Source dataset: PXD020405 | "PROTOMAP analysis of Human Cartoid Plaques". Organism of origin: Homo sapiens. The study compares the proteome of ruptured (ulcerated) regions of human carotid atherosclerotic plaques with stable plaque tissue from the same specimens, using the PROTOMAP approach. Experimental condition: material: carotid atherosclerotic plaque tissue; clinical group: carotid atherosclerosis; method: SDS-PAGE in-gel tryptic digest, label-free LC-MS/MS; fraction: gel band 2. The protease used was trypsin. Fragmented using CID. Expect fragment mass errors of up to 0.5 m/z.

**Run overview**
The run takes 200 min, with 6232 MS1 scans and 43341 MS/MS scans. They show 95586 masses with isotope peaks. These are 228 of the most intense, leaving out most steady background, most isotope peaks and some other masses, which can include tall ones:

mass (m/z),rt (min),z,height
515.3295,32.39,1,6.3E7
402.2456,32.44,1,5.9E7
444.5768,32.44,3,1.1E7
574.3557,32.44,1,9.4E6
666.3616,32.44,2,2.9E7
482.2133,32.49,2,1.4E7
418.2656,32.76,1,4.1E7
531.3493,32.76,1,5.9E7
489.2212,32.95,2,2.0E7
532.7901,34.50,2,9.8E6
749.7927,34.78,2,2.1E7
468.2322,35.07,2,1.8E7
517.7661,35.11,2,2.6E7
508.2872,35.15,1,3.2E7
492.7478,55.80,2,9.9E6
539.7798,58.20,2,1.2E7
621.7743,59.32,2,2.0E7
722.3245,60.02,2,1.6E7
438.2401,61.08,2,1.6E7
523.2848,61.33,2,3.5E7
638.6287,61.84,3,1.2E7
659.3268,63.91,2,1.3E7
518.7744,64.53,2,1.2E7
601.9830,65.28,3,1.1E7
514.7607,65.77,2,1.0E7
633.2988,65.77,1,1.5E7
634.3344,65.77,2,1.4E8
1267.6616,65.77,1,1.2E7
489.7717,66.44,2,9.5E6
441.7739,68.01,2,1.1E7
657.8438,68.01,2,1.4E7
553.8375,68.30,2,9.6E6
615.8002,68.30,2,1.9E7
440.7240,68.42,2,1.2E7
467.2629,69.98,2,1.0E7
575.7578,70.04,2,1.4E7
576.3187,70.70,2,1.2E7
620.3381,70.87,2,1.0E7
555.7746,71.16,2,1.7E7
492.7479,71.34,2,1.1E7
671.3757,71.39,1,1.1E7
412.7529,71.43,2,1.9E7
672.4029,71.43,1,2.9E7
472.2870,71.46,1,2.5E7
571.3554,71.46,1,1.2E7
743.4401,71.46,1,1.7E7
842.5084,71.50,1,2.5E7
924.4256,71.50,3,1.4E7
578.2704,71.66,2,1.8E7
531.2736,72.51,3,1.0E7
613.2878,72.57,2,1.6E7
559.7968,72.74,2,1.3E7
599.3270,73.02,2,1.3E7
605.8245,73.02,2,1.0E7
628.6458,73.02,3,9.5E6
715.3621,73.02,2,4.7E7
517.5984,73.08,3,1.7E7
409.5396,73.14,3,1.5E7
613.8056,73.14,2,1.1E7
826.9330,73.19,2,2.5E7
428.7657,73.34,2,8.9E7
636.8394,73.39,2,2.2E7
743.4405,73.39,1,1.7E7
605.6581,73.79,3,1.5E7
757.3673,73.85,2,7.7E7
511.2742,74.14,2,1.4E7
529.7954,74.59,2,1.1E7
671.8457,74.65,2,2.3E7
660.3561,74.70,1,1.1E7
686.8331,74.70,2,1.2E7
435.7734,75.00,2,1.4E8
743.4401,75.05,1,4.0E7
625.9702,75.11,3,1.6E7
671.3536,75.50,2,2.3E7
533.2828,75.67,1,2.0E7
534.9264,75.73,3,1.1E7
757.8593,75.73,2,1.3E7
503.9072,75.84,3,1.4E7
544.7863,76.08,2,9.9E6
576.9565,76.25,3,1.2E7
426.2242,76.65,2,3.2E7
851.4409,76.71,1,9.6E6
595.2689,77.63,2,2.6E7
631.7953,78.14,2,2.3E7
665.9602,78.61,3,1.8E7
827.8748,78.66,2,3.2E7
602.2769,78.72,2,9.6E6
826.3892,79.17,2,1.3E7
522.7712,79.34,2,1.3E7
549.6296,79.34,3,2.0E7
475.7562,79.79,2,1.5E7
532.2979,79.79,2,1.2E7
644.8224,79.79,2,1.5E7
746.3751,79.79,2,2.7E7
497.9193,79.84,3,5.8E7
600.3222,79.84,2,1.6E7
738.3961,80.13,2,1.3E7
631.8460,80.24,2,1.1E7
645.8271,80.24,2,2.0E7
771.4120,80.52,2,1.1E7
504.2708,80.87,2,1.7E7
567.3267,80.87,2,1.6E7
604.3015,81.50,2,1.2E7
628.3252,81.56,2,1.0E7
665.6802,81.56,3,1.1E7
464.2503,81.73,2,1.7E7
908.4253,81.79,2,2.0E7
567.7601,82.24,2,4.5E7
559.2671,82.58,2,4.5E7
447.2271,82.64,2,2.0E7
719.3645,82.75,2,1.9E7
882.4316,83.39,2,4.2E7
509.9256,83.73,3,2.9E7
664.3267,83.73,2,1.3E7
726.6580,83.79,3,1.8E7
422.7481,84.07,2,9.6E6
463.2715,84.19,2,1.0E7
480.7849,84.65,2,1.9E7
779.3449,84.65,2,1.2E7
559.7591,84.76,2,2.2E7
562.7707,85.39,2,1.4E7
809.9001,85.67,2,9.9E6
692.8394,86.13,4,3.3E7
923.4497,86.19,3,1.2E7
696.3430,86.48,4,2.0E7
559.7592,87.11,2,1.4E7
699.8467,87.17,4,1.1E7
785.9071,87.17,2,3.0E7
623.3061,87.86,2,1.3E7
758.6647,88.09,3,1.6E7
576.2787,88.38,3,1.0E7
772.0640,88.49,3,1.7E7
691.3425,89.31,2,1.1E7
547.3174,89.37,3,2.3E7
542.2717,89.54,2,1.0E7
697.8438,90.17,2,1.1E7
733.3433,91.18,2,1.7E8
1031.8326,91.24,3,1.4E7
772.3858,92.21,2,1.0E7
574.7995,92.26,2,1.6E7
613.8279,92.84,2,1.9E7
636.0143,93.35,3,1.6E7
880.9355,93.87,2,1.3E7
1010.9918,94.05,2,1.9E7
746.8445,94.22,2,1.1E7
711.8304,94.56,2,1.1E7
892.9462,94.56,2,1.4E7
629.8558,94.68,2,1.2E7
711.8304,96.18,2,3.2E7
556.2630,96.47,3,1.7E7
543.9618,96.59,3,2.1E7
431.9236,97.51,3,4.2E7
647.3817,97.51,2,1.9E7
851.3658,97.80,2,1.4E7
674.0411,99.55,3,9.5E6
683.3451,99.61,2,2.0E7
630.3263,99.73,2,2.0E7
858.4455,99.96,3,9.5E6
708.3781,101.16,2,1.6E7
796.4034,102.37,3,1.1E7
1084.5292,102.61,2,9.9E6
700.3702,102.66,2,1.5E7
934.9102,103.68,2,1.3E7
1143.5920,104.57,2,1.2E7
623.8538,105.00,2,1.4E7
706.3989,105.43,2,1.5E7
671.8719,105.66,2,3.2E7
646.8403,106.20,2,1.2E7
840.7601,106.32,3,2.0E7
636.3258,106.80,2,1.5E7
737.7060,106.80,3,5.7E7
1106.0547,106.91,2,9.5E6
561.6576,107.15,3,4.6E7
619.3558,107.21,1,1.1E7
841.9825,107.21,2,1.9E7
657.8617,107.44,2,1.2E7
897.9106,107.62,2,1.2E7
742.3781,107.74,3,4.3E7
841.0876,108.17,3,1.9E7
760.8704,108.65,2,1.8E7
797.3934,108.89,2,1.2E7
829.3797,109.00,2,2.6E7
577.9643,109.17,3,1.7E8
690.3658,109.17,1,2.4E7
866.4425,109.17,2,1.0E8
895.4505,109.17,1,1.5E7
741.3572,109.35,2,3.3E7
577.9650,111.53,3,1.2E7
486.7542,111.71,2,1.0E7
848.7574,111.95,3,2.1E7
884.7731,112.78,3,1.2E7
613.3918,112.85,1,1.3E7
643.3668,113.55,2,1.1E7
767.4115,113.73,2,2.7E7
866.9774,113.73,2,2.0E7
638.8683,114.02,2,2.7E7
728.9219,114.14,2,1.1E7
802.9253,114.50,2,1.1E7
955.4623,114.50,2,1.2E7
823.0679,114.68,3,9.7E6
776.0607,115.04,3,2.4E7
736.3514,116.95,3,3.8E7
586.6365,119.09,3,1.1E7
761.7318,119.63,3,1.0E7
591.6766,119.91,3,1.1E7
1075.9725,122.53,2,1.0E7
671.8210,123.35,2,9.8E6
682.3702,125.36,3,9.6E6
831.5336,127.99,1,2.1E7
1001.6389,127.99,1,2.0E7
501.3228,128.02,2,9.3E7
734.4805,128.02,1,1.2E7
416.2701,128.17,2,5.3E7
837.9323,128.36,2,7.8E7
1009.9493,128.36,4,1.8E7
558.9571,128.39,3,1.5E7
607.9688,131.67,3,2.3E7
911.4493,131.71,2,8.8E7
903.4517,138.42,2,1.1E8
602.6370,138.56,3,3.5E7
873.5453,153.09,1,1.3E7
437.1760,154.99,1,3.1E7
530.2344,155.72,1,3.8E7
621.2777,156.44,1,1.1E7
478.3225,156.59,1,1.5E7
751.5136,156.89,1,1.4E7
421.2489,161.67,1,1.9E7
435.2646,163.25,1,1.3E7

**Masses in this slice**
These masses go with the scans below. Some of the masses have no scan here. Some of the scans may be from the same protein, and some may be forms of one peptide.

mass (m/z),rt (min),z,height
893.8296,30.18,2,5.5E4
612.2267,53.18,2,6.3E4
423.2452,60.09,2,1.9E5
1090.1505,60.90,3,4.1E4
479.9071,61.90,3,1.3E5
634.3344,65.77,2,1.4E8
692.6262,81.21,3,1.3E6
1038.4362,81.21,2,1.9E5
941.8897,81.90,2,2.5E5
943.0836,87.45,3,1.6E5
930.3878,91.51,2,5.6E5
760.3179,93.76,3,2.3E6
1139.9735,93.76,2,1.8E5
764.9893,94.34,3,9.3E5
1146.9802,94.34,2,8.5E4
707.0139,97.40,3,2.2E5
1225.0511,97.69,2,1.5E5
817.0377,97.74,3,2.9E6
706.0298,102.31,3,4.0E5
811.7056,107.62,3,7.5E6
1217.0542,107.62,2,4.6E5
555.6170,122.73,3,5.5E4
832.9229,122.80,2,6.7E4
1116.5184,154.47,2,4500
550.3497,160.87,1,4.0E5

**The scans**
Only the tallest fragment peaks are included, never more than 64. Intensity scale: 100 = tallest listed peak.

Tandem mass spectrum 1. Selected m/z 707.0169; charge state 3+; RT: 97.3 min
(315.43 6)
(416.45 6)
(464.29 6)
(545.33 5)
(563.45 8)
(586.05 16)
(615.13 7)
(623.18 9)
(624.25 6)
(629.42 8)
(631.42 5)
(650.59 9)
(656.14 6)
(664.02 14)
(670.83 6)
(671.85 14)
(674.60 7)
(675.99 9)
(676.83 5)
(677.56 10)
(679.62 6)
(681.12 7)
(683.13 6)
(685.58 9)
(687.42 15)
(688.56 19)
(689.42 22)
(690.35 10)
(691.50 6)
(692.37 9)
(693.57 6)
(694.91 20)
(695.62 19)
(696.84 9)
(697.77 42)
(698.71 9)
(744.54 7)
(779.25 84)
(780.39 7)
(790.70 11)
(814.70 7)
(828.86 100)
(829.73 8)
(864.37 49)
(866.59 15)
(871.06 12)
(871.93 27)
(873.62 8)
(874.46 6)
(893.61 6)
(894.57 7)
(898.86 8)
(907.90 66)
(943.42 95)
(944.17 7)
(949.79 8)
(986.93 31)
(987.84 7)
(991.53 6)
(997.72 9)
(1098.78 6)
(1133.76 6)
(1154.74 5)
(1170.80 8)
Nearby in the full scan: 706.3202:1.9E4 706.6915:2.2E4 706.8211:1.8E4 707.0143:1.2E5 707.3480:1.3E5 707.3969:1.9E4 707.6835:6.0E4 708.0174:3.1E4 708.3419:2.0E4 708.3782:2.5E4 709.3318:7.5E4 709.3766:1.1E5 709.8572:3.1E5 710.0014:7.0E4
Proposed peptide: GSGGEWKGPQVSSALN[+0.9840]LDTSK, probability 45%; else GSGGEWKGPQ[+0.9840]VSSALNLDTSK, probability 35%
Localization is not certain.
Assignments (first sequence): 943.42 b19^2+ | 779.25 b16^2+ | 986.93 b20^2+ | 586.05 b12^2+ | 866.59 y16^2+ | 671.85 y13-18^2+ | 1170.80 b12 | 629.42 b13^2+ | 563.45 y5 | 681.12 y13^2+ | 545.33 y5-18

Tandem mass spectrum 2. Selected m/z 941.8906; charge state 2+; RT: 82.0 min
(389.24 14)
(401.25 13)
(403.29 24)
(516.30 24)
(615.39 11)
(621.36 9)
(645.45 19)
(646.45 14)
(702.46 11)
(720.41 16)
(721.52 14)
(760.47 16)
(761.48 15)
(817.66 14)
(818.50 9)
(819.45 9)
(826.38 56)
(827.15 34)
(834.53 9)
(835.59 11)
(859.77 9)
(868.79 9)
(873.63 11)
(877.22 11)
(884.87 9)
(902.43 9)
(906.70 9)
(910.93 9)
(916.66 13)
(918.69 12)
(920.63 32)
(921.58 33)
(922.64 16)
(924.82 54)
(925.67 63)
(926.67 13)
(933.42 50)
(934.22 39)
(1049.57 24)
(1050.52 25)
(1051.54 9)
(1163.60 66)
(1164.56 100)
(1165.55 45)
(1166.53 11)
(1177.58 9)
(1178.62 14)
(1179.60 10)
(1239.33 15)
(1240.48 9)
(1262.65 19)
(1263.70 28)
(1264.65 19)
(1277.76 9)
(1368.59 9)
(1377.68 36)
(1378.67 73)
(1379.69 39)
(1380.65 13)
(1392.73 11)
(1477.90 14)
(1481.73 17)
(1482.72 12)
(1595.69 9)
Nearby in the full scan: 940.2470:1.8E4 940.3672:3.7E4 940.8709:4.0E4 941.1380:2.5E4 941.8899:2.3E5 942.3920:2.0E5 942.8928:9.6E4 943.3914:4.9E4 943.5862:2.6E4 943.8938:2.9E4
Proposed peptide: MTC[+71.0371]VDVNEC[+57.0215]DELNNR, probability 70%
Assignments: 1163.60 y9 | 1377.68 y11 | 920.63 y7 | 516.30 y4 | 403.29 y3 | 1049.57 y8 | 1262.65 y10 | 645.45 y5 | 720.41 b6 | 760.47 y6 | 389.24 b3-18 | 702.46 b6-18 | 621.36 b5 | 834.53 b7

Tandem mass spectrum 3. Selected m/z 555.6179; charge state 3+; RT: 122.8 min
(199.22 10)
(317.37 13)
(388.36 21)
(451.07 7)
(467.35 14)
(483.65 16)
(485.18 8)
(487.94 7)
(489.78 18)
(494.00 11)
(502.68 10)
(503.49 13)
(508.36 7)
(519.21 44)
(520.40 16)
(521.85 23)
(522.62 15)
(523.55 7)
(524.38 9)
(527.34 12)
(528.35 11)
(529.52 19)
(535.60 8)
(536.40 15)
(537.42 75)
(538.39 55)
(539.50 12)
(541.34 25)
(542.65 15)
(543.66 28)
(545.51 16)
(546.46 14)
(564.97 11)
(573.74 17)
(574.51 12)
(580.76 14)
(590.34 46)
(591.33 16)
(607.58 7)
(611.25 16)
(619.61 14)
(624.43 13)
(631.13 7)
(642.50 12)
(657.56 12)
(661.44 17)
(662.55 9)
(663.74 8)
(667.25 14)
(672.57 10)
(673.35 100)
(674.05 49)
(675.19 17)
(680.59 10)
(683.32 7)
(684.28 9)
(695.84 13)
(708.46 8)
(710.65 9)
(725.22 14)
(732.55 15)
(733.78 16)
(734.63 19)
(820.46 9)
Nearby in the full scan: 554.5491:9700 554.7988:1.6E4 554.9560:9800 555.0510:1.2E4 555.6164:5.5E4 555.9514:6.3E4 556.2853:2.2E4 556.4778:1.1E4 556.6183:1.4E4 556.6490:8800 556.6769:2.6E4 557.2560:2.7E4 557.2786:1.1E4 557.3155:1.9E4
Proposed peptide: TPTQEQLLAAAMAAAR with a sodium ion in place of a proton (+21.982 Da) (unlocalised), probability 90%
Assignments: 590.34 y6 | 519.21 y5 | 388.36 y4 | 661.44 y7 | 520.40 y5 M+1 | 591.33 y6 M+1 | 732.55 y8 | 467.35 b8^2+ | 619.61 y12^2+ | 317.37 y3 | 199.22 b2 | 662.55 y7 M+1 | 710.65 b14^2+ | 820.46 b7 | 683.32 y13^2+

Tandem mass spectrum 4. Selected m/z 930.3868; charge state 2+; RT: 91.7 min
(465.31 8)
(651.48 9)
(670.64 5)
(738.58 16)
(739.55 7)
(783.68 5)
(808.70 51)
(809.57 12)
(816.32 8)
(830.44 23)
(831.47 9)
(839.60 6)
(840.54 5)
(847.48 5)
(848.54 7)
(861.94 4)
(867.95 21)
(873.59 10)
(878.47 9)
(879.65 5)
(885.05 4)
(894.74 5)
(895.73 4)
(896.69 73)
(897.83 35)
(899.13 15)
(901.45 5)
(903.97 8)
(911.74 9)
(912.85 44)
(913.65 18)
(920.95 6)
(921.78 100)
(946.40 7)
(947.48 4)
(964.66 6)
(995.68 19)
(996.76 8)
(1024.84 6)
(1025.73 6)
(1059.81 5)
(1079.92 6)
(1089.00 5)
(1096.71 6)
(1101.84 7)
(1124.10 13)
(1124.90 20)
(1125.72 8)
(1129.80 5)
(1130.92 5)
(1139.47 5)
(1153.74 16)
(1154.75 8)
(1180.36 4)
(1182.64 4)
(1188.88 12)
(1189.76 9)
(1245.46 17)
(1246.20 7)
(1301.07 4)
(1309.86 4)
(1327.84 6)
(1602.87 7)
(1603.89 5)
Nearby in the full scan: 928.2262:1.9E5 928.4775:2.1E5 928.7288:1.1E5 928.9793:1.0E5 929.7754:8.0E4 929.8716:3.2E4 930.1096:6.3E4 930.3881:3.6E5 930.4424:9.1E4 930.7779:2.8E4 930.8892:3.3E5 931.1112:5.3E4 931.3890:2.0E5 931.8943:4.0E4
Proposed peptide: QEDC[+57.0215]C[+71.0371]GTVGTSWGFNK, probability 90%
Assignments: 921.78 parent-18^2+ | 896.69 y8 | 897.83 y8 M+1 | 995.68 y9 | 738.58 y6 | 1153.74 y11 | 651.48 y5 | 878.47 y8-18 | 1154.75 y11 M+1 | 996.76 y9 M+1 | 465.31 y4 | 946.40 b8-18 | 848.54 b7-17 | 1602.87 y14 | 739.55 y6 M+1 | 1096.71 y10 | 839.60 y7 | 1327.84 y12 | 1603.89 y14 M+1 | 847.48 b7-18 | 1309.86 y12-18

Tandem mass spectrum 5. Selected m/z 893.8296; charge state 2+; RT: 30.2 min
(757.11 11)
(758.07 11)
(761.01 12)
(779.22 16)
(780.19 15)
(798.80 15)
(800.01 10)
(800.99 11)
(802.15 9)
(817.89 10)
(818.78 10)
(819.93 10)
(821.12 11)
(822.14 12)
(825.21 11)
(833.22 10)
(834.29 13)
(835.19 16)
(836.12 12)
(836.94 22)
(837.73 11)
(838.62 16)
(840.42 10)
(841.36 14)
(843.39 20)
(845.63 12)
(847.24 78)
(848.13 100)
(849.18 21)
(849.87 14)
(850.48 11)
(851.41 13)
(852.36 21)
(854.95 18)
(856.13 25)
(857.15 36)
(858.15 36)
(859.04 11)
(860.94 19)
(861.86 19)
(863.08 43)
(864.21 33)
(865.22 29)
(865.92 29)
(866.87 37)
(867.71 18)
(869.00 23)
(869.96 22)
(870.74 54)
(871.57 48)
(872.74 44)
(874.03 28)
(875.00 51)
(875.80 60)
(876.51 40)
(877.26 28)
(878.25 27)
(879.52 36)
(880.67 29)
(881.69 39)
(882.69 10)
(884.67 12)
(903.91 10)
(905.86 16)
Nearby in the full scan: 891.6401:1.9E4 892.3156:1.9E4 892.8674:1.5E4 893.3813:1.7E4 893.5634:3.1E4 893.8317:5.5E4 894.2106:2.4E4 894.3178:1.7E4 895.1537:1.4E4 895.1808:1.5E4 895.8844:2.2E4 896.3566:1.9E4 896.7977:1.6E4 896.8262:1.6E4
Proposed peptide: not identified

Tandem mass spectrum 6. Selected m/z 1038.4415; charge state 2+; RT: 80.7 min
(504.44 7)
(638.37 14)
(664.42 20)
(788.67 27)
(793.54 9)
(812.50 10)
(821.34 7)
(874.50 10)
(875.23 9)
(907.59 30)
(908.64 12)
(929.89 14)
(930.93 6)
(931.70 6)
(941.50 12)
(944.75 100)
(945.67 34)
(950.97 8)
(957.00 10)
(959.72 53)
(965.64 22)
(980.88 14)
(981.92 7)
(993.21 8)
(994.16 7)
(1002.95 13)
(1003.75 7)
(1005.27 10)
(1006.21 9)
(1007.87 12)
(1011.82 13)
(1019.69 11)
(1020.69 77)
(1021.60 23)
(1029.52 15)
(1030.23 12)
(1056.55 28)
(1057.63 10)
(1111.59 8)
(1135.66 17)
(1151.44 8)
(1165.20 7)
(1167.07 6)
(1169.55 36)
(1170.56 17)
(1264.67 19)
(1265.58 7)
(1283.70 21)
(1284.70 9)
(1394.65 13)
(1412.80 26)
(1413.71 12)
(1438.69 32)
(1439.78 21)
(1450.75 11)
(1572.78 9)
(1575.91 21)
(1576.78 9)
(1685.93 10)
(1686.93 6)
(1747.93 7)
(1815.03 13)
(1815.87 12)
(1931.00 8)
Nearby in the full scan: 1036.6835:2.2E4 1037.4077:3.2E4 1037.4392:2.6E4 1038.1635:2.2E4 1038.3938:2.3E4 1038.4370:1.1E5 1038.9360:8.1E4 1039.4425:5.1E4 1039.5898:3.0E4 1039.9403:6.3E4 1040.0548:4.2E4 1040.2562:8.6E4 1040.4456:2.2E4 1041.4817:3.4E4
Proposed peptide: ASGLGDHC[+71.0371]EDINEC[+57.0215]LEDK, probability 90%
Assignments: 1020.69 y8 | 959.72 y16^2+ | 1169.55 b11 | 1438.69 y11 | 907.59 y7 | 1056.55 b10 | 788.67 y12^2+ | 1412.80 b13 | 1021.60 y8 M+1 | 965.64 b17^2+ | 1439.78 y11 M+1 | 1575.91 y12 | 1283.70 b12 | 664.42 y5 | 1264.67 y10 | 1170.56 b11 M+1 | 1135.66 y9 | 1029.52 parent-18^2+ | 638.37 b7 | 1815.03 b16 | 1394.65 b13-18 | 1413.71 b13 M+1 | 908.64 y7 M+1 | 941.50 b9 | 1815.87 b16 M+1 | 812.50 b8 | 874.50 y14^2+ | 1685.93 b15 | 1057.63 b10 M+1 | 793.54 y6 | 1576.78 y12 M+1 | 1284.70 b12 M+1 | 1572.78 b14 | 504.44 y4 | 1747.93 y14 | 1686.93 b15 M+1

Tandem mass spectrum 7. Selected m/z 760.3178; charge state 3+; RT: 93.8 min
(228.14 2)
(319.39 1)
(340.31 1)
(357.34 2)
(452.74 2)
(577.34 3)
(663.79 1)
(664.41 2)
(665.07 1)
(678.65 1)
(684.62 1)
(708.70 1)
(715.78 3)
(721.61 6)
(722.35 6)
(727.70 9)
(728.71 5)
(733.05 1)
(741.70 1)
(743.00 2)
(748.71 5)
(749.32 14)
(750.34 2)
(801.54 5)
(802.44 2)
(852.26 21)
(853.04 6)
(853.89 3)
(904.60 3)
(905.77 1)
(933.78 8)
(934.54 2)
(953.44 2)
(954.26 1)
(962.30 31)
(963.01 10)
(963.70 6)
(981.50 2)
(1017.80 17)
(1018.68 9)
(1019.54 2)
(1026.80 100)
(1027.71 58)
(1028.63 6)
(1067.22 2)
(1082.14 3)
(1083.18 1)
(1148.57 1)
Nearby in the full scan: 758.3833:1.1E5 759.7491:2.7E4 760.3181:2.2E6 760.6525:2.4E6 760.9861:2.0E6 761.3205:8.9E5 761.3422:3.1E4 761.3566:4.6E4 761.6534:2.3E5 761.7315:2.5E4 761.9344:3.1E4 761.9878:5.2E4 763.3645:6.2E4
Proposed peptide: VQEGYTC[+57.0215]DC[+57.0215]FDGYHLDTAK, probability 99%
Assignments: 1026.80 y17^2+ | 962.30 y16^2+ | 852.26 y14^2+ | 1017.80 y17-18^2+ | 727.70 y18^3+ | 933.78 y15^2+ | 801.54 y13^2+ | 577.34 b5 | 904.60 y8 | 357.34 b3 | 953.44 b8 | 228.14 b2 | 905.77 y8 M+1 | 954.26 b8 M+1

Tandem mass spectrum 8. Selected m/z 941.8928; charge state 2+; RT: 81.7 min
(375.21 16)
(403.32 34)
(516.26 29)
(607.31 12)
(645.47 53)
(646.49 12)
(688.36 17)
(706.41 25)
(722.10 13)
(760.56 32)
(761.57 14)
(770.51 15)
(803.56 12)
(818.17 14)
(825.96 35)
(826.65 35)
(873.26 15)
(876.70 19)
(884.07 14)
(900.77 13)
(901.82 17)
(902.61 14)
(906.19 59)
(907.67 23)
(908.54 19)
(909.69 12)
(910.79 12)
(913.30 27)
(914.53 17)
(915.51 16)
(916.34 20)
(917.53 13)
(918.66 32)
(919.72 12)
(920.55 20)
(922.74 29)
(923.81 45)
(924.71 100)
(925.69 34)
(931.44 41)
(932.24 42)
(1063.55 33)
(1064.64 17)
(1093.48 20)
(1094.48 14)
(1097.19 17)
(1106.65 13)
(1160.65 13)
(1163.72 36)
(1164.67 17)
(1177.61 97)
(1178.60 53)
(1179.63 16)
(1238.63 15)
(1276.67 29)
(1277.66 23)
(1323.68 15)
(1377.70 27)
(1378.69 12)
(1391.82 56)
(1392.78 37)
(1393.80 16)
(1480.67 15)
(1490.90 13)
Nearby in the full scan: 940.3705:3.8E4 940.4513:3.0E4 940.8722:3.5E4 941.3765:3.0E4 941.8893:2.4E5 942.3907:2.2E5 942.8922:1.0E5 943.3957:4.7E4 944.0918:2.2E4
Proposed peptide: MTC[+57.0215]VDVNE[+14.0157]C[+57.0215]DELNNR, probability 85%; else MTC[+57.0215]VDVNEC[+57.0215]D[+14.0157]ELNNR, probability 5%
Localization is not certain.
Assignments (first sequence): 1177.61 y9 | 1391.82 y11 | 1178.60 y9 M+1 | 645.47 y5 | 1392.78 y11 M+1 | 825.96 y13^2+ | 403.32 y3 | 1063.55 y8 | 760.56 y6 | 516.26 y4 | 1276.67 y10 | 706.41 b6 | 1277.66 y10 M+1 | 920.55 y7 | 876.70 y14^2+ | 1064.64 y8 M+1 | 688.36 b6-18 | 375.21 b3-18 | 1480.67 b12 | 1238.63 b10 | 761.57 y6 M+1 | 1490.90 y12 | 646.49 y5 M+1 | 607.31 b5

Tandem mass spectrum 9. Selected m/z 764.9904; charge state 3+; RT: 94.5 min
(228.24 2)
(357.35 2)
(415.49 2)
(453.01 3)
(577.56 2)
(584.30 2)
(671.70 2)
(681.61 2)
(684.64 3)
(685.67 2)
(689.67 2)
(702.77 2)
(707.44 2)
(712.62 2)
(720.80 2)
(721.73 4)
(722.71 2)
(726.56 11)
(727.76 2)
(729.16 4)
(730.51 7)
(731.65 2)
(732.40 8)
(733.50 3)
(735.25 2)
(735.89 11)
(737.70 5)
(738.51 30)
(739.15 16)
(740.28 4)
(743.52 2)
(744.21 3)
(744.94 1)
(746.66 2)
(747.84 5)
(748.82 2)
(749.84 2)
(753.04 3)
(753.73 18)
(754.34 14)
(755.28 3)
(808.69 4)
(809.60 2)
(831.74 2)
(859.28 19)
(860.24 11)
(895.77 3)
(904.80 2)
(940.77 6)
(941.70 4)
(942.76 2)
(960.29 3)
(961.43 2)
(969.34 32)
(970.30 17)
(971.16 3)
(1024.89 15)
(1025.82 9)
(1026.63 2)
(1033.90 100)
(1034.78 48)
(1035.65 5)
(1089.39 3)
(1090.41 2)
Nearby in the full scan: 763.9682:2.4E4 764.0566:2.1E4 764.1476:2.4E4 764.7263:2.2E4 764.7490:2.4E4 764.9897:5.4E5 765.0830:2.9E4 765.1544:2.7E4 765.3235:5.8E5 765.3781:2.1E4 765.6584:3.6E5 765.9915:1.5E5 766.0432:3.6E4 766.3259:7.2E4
Proposed peptide: no reliable match

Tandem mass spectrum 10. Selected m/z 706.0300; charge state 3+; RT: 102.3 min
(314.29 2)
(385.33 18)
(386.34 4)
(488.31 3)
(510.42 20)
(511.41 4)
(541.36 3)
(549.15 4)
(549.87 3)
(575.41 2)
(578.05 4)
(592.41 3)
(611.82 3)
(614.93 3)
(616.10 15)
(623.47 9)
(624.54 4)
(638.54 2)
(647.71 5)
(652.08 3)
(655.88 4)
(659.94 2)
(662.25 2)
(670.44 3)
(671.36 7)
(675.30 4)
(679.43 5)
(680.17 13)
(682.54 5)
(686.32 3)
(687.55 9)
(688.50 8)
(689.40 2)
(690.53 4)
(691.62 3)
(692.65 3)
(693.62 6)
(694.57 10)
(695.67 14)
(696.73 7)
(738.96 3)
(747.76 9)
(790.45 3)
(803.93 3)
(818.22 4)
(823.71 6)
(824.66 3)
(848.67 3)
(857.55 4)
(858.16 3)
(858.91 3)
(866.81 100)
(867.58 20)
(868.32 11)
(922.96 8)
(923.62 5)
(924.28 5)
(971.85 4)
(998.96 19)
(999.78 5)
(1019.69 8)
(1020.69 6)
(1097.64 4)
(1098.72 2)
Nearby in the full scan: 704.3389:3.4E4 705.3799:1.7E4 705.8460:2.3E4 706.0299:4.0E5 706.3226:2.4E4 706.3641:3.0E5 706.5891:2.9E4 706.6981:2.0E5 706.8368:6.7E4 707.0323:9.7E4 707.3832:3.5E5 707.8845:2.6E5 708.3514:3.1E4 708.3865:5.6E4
Proposed peptide: C[+71.0371]PLPGTAKEEPVEALTFSR, probability 70%
Assignments: 866.81 y16^2+ | 510.42 y4 | 385.33 b3 | 616.10 y17^3+ | 694.57 y6 | 623.47 y5 | 747.76 b14^2+ | 1019.69 y9 | 823.71 y7 | 1020.69 y9 M+1 | 624.54 y5 M+1 | 818.22 y15^2+ | 386.34 b3 M+1 | 1097.64 b10 | 824.66 y7 M+1 | 1098.72 b10 M+1

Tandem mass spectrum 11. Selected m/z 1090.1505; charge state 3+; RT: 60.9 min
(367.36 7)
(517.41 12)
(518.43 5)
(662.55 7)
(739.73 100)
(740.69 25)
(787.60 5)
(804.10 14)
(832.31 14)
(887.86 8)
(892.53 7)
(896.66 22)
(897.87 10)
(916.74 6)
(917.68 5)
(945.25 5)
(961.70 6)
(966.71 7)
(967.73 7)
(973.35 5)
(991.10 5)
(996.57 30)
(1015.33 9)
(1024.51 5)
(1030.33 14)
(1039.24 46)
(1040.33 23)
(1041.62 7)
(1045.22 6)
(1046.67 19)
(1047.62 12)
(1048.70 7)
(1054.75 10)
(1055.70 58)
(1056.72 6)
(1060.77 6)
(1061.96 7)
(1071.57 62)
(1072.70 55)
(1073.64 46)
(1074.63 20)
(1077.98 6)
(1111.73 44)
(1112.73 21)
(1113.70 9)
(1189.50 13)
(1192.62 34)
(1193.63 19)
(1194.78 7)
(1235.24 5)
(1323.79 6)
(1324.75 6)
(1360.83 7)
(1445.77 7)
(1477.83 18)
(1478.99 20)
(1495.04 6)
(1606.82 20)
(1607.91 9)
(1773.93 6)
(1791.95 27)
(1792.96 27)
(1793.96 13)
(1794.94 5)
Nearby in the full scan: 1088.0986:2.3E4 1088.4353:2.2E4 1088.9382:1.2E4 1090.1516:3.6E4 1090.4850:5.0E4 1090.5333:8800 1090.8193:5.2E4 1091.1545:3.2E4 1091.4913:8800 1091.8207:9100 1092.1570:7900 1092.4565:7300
Proposed peptide: GPAGPP[+15.9949]GGP[+15.9949]GDKGDP[+15.9949]GEDGQPGPDGPP[+15.9949]GPAGTTGQR, probability 30%
Assignments: 739.73 y16^2+ | 1071.57 y35^3+ | 1039.24 y22^2+ | 1111.73 y12 | 1192.62 b14 | 996.57 y32^3+ | 1792.96 b20 M+1 | 1791.95 b20 | 896.66 b20^2+ | 1112.73 y12 M+1 | 1606.82 b18 | 1478.99 y16 M+1 | 1193.63 b14 M+1 | 1477.83 y16 | 832.31 y18^2+ or b19^2+ | 1030.33 y22-18^2+ | 804.10 b18^2+ | 1189.50 y25^2+ | 1054.75 y11 | 1015.33 y33^3+ | 1607.91 b18 M+1 | 662.55 y14^2+ | 892.53 b11 | 1323.79 y14 | 1324.75 y14 M+1 | 1773.93 b20-18 | 787.60 y8

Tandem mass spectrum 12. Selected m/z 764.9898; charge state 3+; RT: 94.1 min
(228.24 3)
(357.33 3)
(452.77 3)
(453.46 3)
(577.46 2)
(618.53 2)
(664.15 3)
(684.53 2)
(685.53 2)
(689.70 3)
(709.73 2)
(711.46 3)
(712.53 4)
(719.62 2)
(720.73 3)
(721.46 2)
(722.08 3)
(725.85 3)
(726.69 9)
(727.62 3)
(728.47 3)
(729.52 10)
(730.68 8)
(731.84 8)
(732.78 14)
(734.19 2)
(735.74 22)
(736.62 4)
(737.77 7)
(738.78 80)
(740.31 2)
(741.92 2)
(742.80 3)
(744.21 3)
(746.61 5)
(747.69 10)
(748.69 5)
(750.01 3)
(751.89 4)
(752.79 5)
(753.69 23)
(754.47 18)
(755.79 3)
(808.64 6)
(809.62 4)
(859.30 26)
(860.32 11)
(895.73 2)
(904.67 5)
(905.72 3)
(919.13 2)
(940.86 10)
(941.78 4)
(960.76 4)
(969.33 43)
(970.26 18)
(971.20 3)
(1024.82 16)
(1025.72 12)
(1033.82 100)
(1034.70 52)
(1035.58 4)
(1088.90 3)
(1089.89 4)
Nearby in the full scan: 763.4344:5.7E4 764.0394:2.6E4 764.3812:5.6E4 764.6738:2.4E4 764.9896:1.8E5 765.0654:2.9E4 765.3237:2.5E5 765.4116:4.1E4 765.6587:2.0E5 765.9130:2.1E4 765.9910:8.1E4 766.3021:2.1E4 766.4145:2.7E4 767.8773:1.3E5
Against scan 7, this peptide measures about 14.02 Da heavier. Shared peaks include scan 7's b2, b3 and b5. Moved by the same mass, divided by the ion's charge: scan 7's y14^2+ to 859.30, y15^2+ to 940.86, y16^2+ to 969.33, y17^2+ to 1033.82.
Proposed peptide: VQEGYTC[+71.0371]DC[+57.0215]FDGYHLDTAK, probability 90%
Assignments: 1033.82 y17^2+ | 969.33 y16^2+ | 859.30 y14^2+ | 1024.82 y17-18^2+ or y17-17^2+ | 940.86 y15^2+ | 228.24 b2 | 357.33 b3 | 721.46 y12^2+ | 577.46 b5

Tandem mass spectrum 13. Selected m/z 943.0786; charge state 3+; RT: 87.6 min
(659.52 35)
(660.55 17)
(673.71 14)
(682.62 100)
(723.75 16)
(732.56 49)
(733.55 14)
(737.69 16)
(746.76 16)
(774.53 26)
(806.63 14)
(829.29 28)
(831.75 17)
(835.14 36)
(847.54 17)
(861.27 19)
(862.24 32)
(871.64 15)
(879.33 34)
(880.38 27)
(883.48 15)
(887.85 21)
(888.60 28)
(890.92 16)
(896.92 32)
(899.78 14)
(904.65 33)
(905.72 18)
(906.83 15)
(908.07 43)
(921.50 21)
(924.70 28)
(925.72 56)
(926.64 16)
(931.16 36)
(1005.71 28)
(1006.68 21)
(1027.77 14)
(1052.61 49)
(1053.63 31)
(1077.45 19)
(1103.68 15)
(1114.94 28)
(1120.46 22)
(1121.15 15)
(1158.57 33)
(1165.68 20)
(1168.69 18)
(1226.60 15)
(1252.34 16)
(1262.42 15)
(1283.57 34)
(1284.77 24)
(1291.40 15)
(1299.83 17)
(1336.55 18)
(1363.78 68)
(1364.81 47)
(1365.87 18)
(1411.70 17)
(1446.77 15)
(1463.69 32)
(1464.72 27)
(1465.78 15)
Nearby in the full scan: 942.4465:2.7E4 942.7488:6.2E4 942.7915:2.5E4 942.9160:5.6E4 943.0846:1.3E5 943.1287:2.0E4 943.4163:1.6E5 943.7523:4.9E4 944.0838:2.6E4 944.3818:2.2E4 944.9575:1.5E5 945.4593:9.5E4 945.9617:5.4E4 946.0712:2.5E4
Proposed peptide: EHQ[+0.9840]PEPEEETEQPTLDYNDQIER, probability 40%; else EHQPEPEEETEQ[+0.9840]PTLDYNDQIER, probability 30%; else EHQPEPEEETEQPTLDYNDQIER selected as M+1, probability 5%
Assignments (first sequence): 682.62 y11^2+ | 1363.78 y11 | 1052.61 y8 | 1364.81 y11 M+1 | 1053.63 y8 M+1 | 888.60 b15^2+ | 774.53 y6 | 1165.68 y9 | 1336.55 b11 | 746.76 y12^2+ | 1103.68 y18^2+ | 1027.77 b17^2+

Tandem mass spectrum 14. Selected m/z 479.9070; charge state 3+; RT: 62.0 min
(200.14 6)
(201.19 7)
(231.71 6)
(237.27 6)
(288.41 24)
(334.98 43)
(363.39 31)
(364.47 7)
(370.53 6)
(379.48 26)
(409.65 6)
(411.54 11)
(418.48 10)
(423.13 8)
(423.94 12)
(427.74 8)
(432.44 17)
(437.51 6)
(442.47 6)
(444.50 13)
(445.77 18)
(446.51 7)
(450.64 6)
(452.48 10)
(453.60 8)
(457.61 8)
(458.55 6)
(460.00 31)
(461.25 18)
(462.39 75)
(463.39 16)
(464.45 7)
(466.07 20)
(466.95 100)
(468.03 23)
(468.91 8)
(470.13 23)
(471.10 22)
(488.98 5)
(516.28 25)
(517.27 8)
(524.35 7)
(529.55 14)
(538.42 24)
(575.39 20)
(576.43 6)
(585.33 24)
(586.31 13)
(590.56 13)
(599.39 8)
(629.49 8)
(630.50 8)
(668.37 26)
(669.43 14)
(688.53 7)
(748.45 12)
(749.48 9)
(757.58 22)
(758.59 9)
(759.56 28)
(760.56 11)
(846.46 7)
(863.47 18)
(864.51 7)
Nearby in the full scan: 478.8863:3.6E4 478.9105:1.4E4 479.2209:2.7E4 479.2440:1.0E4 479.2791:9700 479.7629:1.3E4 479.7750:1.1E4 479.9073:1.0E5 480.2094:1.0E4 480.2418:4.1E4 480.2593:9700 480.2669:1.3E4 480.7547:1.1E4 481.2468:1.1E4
Proposed peptide: GN[+0.9840]GPHDNGIIVSTR, probability 25%; else GNGPHDN[+0.9840]GIIVSTR, probability 20%
Localization is not certain.
Assignments (first sequence): 462.39 y4 | 363.39 y3 | 538.42 b11^2+ | 288.41 y5^2+ | 575.39 y5 | 461.25 y13^3+ | 863.47 b9 | 432.44 b9^2+ | 463.39 y4 M+1 | 529.55 b11-18^2+ | 864.51 b9 M+1 | 846.46 b9-17 | 364.47 y3 M+1 | 688.53 y6 | 576.43 y5 M+1 | 231.71 y4^2+ | 488.98 b10^2+

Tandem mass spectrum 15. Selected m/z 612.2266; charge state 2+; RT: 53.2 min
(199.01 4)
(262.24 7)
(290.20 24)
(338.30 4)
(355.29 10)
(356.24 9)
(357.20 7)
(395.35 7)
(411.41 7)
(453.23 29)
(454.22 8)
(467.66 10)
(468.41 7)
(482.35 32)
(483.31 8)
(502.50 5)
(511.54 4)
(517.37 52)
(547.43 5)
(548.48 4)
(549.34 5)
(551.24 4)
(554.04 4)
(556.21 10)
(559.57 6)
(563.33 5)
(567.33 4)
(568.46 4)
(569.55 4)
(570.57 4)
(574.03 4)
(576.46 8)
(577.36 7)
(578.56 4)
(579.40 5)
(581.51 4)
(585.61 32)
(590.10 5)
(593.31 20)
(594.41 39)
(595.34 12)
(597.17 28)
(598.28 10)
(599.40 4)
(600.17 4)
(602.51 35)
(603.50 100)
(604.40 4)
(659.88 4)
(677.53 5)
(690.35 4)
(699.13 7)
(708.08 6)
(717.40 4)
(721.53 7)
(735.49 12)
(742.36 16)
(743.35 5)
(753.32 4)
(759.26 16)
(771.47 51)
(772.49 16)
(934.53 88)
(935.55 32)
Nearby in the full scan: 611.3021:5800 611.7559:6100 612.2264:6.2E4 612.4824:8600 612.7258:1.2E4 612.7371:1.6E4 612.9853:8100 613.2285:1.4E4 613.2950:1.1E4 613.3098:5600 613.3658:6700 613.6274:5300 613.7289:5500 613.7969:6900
Proposed peptide: C[+57.0215]EYC[+71.0371]DSGYR, probability 75%
Assignments: 603.50 parent-18^2+ | 934.53 y7 | 771.47 y6 | 482.35 y4 | 935.55 y7 M+1 | 453.23 b3 | 290.20 b2 | 742.36 b5 | 772.49 y6 M+1 | 467.66 y7^2+ | 483.31 y4 M+1 | 454.22 b3 M+1 | 262.24 a2 | 395.35 y3 | 743.35 b5 M+1 | 579.40 y5-18 | 753.32 y6-18 | 338.30 y2

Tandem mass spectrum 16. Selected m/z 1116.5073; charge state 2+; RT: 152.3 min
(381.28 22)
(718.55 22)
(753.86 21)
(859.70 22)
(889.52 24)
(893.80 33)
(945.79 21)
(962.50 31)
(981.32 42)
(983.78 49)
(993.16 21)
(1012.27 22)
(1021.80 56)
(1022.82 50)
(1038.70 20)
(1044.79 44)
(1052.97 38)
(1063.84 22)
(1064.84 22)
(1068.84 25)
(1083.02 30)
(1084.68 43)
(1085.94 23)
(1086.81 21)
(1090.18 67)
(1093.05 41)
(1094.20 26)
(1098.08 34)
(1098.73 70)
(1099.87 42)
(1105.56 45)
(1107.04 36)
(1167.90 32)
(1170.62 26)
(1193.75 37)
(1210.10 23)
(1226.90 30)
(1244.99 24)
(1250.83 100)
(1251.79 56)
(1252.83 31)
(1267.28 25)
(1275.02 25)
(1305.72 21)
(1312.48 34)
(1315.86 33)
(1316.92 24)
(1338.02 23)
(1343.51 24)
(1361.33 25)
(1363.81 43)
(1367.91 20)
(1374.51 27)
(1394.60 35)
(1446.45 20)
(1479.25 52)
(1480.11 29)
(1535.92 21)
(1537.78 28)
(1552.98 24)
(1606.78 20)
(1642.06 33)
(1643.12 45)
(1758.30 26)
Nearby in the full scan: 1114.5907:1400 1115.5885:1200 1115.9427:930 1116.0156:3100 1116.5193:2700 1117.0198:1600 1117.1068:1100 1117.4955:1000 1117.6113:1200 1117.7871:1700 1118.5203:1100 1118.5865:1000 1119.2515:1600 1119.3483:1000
Proposed peptide: TC[+57.0215]NVDYDIGATQC[+57.0215]NFILAR selected as M+1, probability 30%; else TC[+57.0215]N[+0.9840]VDYDIGATQC[+57.0215]NFILAR, probability 15%
Assignments (first sequence): 1250.83 y11 | 1021.80 y8 | 1251.79 y11 M+1 | 1363.81 y12 | 1193.75 y10 | 1107.04 parent-18^2+ | 1642.06 y14 | 893.80 y7 | 1038.70 b9

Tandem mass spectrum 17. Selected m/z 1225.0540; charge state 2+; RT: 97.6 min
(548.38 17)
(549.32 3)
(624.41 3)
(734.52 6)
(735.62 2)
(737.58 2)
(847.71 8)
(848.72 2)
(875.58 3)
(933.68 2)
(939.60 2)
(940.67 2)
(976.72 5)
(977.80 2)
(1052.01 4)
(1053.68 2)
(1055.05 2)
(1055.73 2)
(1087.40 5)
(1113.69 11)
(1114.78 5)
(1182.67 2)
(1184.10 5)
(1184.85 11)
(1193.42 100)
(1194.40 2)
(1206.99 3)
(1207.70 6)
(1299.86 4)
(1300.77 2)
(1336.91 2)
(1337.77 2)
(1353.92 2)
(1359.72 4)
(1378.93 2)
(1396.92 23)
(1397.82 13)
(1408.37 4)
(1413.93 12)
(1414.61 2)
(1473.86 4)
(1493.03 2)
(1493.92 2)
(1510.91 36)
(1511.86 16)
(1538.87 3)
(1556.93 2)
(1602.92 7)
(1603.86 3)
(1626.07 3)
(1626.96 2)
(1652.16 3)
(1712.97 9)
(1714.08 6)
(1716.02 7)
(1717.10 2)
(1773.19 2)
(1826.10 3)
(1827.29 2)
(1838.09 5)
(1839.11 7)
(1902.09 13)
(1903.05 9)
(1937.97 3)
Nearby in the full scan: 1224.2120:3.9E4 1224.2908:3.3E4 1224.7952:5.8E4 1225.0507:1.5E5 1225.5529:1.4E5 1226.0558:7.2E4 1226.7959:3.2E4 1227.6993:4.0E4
Proposed peptide: IYAM[+15.9949]EISDNPGEHELGEPEFR, probability 99%
Assignments: 1510.91 y13 | 1396.92 y12 | 548.38 y4 | 1511.86 y13 M+1 | 1397.82 y12 M+1 | 1902.09 b17 | 1113.69 y9 | 1712.97 y15 | 1903.05 b17 M+1 | 847.71 y7 | 1602.92 b14 | 1716.02 b15 | 734.52 y6 | 1714.08 y15 M+1 | 1207.70 b11 | 976.72 y8 | 1114.78 y9 M+1 | 1087.40 y19^2+ | 1473.86 b13 | 1299.86 y11 | 1937.97 y17-17 | 624.41 b5 | 1826.10 y16 | 1603.86 b14 M+1 | 1626.07 y14 | 549.32 y4 M+1 | 1300.77 y11 M+1 | 1827.29 y16 M+1 | 1626.96 y14 M+1 | 848.72 y7 M+1 | 977.80 y8 M+1 | 1336.91 b12 | 1493.92 y13-17 | 1493.03 y13-18 | 1053.68 b9 | 1337.77 b12 M+1 | 939.60 b8 | 735.62 y6 M+1 | 737.58 b6 | 1717.10 b15 M+1 | 1378.93 y12-18

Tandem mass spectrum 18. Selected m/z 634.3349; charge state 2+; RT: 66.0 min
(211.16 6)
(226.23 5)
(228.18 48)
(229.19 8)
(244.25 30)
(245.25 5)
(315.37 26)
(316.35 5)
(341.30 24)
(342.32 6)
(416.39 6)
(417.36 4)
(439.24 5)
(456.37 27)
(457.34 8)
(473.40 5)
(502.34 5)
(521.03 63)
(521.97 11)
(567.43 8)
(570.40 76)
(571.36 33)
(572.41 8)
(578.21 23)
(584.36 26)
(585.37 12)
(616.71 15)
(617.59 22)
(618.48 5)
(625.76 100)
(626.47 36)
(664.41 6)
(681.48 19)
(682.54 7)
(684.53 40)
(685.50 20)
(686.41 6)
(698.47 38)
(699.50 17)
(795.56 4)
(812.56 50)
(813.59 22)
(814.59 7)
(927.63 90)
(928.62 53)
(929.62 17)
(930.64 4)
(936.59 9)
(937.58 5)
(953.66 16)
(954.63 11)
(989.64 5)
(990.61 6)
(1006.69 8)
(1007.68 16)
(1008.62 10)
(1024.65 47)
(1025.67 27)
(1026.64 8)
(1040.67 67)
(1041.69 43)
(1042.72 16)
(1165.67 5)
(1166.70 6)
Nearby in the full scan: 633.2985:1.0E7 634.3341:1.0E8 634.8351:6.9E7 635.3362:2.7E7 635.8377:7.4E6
Proposed peptide: no confident match

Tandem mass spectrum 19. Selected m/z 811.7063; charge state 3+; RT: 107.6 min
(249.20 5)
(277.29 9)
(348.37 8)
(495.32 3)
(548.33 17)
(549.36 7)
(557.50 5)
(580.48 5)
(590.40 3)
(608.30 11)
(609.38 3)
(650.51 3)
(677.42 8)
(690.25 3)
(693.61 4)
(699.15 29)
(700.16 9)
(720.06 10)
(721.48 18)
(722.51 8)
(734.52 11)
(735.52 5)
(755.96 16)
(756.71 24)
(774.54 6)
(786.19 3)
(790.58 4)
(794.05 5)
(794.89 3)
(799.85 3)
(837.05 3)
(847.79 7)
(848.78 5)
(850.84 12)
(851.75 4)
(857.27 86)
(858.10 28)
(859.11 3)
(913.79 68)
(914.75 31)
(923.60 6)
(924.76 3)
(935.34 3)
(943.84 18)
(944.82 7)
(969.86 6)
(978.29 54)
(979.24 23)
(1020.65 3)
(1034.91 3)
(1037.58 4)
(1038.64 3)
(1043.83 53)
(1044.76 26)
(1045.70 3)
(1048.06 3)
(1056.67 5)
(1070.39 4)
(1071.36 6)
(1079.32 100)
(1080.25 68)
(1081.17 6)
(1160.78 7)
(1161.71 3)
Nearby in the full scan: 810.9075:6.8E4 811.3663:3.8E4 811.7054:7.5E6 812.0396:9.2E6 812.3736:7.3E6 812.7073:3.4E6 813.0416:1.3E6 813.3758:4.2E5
Against scan 17, this peptide measures about 16.00 Da lighter. The peaks in common include that scan's y4 and y6. Shifted by that mass, divided by the ion's charge: that scan's b5 to 608.30, b6 to 721.48, b8 to 923.60, b9 to 1037.58, y19^2+ to 1079.32.
Proposed peptide: IYAMEISDNPGEHELGEPEFR, probability 99%
Assignments: 1079.32 y19^2+ | 857.27 y15^2+ | 913.79 y16^2+ | 978.29 y17^2+ | 1043.83 y18^2+ | 699.15 y12^2+ | 943.84 b17^2+ | 721.48 b6 | 548.33 y4 | 755.96 y13^2+ | 850.84 b15^2+ | 734.52 y6 | 608.30 b5 | 720.06 y19^3+ | 277.29 b2 | 677.42 y5 | 722.51 b6 M+1 | 348.37 b3 | 549.36 y4 M+1 | 1160.78 y20^2+ | 923.60 b8 | 794.05 b14^2+ | 1056.67 b19^2+ | 735.52 y6 M+1 | 249.20 a2 | 790.58 b7-18 | 1037.58 b9 | 609.38 b5 M+1 | 590.40 b5-18 | 924.76 b8 M+1 | 650.51 y11^2+

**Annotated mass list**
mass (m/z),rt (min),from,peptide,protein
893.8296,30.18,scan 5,not assigned,-
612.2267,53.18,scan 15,C[+57.0215]EYC[+71.0371]DSGYR (uncertain),"LTBP1, if the peptide is right"
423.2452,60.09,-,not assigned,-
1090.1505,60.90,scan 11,GPAGPP[+15.9949]GGP[+15.9949]GDKGDP[+15.9949]GEDGQPGPDGPP[+15.9949]GPAGTTGQR (only a guess),"COL5A2, if the peptide is right"
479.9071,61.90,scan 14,GN[+0.9840]GPHDNGIIVSTR (only a guess),"PLXNB2, if the peptide is right"
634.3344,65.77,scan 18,not assigned,-
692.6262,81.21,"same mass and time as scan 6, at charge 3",ASGLGDHC[+71.0371]EDINEC[+57.0215]LEDK,LTBP1
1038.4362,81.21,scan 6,ASGLGDHC[+71.0371]EDINEC[+57.0215]LEDK,LTBP1
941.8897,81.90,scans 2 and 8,MTC[+57.0215]VDVNE[+14.0157]C[+57.0215]DELNNR (site uncertain),LTBP1
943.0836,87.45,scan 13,EHQ[+0.9840]PEPEEETEQPTLDYNDQIER (only a guess),"AEBP1, if the peptide is right"
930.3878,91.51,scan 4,QEDC[+57.0215]C[+71.0371]GTVGTSWGFNK,LTBP1
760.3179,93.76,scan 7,VQEGYTC[+57.0215]DC[+57.0215]FDGYHLDTAK,LTBP1
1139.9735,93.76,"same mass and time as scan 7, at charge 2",VQEGYTC[+57.0215]DC[+57.0215]FDGYHLDTAK,LTBP1
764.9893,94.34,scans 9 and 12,VQEGYTC[+71.0371]DC[+57.0215]FDGYHLDTAK,LTBP1
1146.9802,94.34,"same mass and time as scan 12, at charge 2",VQEGYTC[+71.0371]DC[+57.0215]FDGYHLDTAK,LTBP1
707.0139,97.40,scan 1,GSGGEWKGPQVSSALN[+0.9840]LDTSK (only a guess),"AHNAK, if the peptide is right"
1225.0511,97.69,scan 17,IYAM[+15.9949]EISDNPGEHELGEPEFR,AEBP1
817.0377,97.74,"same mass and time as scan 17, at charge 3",IYAM[+15.9949]EISDNPGEHELGEPEFR,AEBP1
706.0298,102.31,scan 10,C[+71.0371]PLPGTAKEEPVEALTFSR (uncertain),"a variant or close relative of LTBP1, if the peptide is right"
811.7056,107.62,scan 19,IYAMEISDNPGEHELGEPEFR,AEBP1
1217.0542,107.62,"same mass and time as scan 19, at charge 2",IYAMEISDNPGEHELGEPEFR,AEBP1
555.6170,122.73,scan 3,TPTQEQLLAAAMAAAR with a sodium ion in place of a proton (+21.982 Da); the site is not settled,AEBP1
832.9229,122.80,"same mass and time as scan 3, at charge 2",TPTQEQLLAAAMAAAR with a sodium ion in place of a proton (+21.982 Da); the site is not settled,AEBP1
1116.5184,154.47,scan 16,TC[+57.0215]NVDYDIGATQC[+57.0215]NFILAR selected as M+1 (only a guess),"AEBP1, if the peptide is right"
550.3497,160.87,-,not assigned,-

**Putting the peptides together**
- Scans 3, 17 and 19: 2 peptides of Adipocyte enhancer-binding protein 1 (AEBP1, Q8IUX7). These scans cover residues 599-619 and 778-793 of its 1158 residues. Scans 13 and 16 may belong here too.
- Scans 4, 6, 7, 8 and 12: 4 peptides of Latent-transforming growth factor beta-binding protein 1 (LTBP1, Q14766). These scans cover residues 578-593, 1152-1169 and 1639-1672 of its 1721 residues. Scans 2, 10 and 15 may belong here too.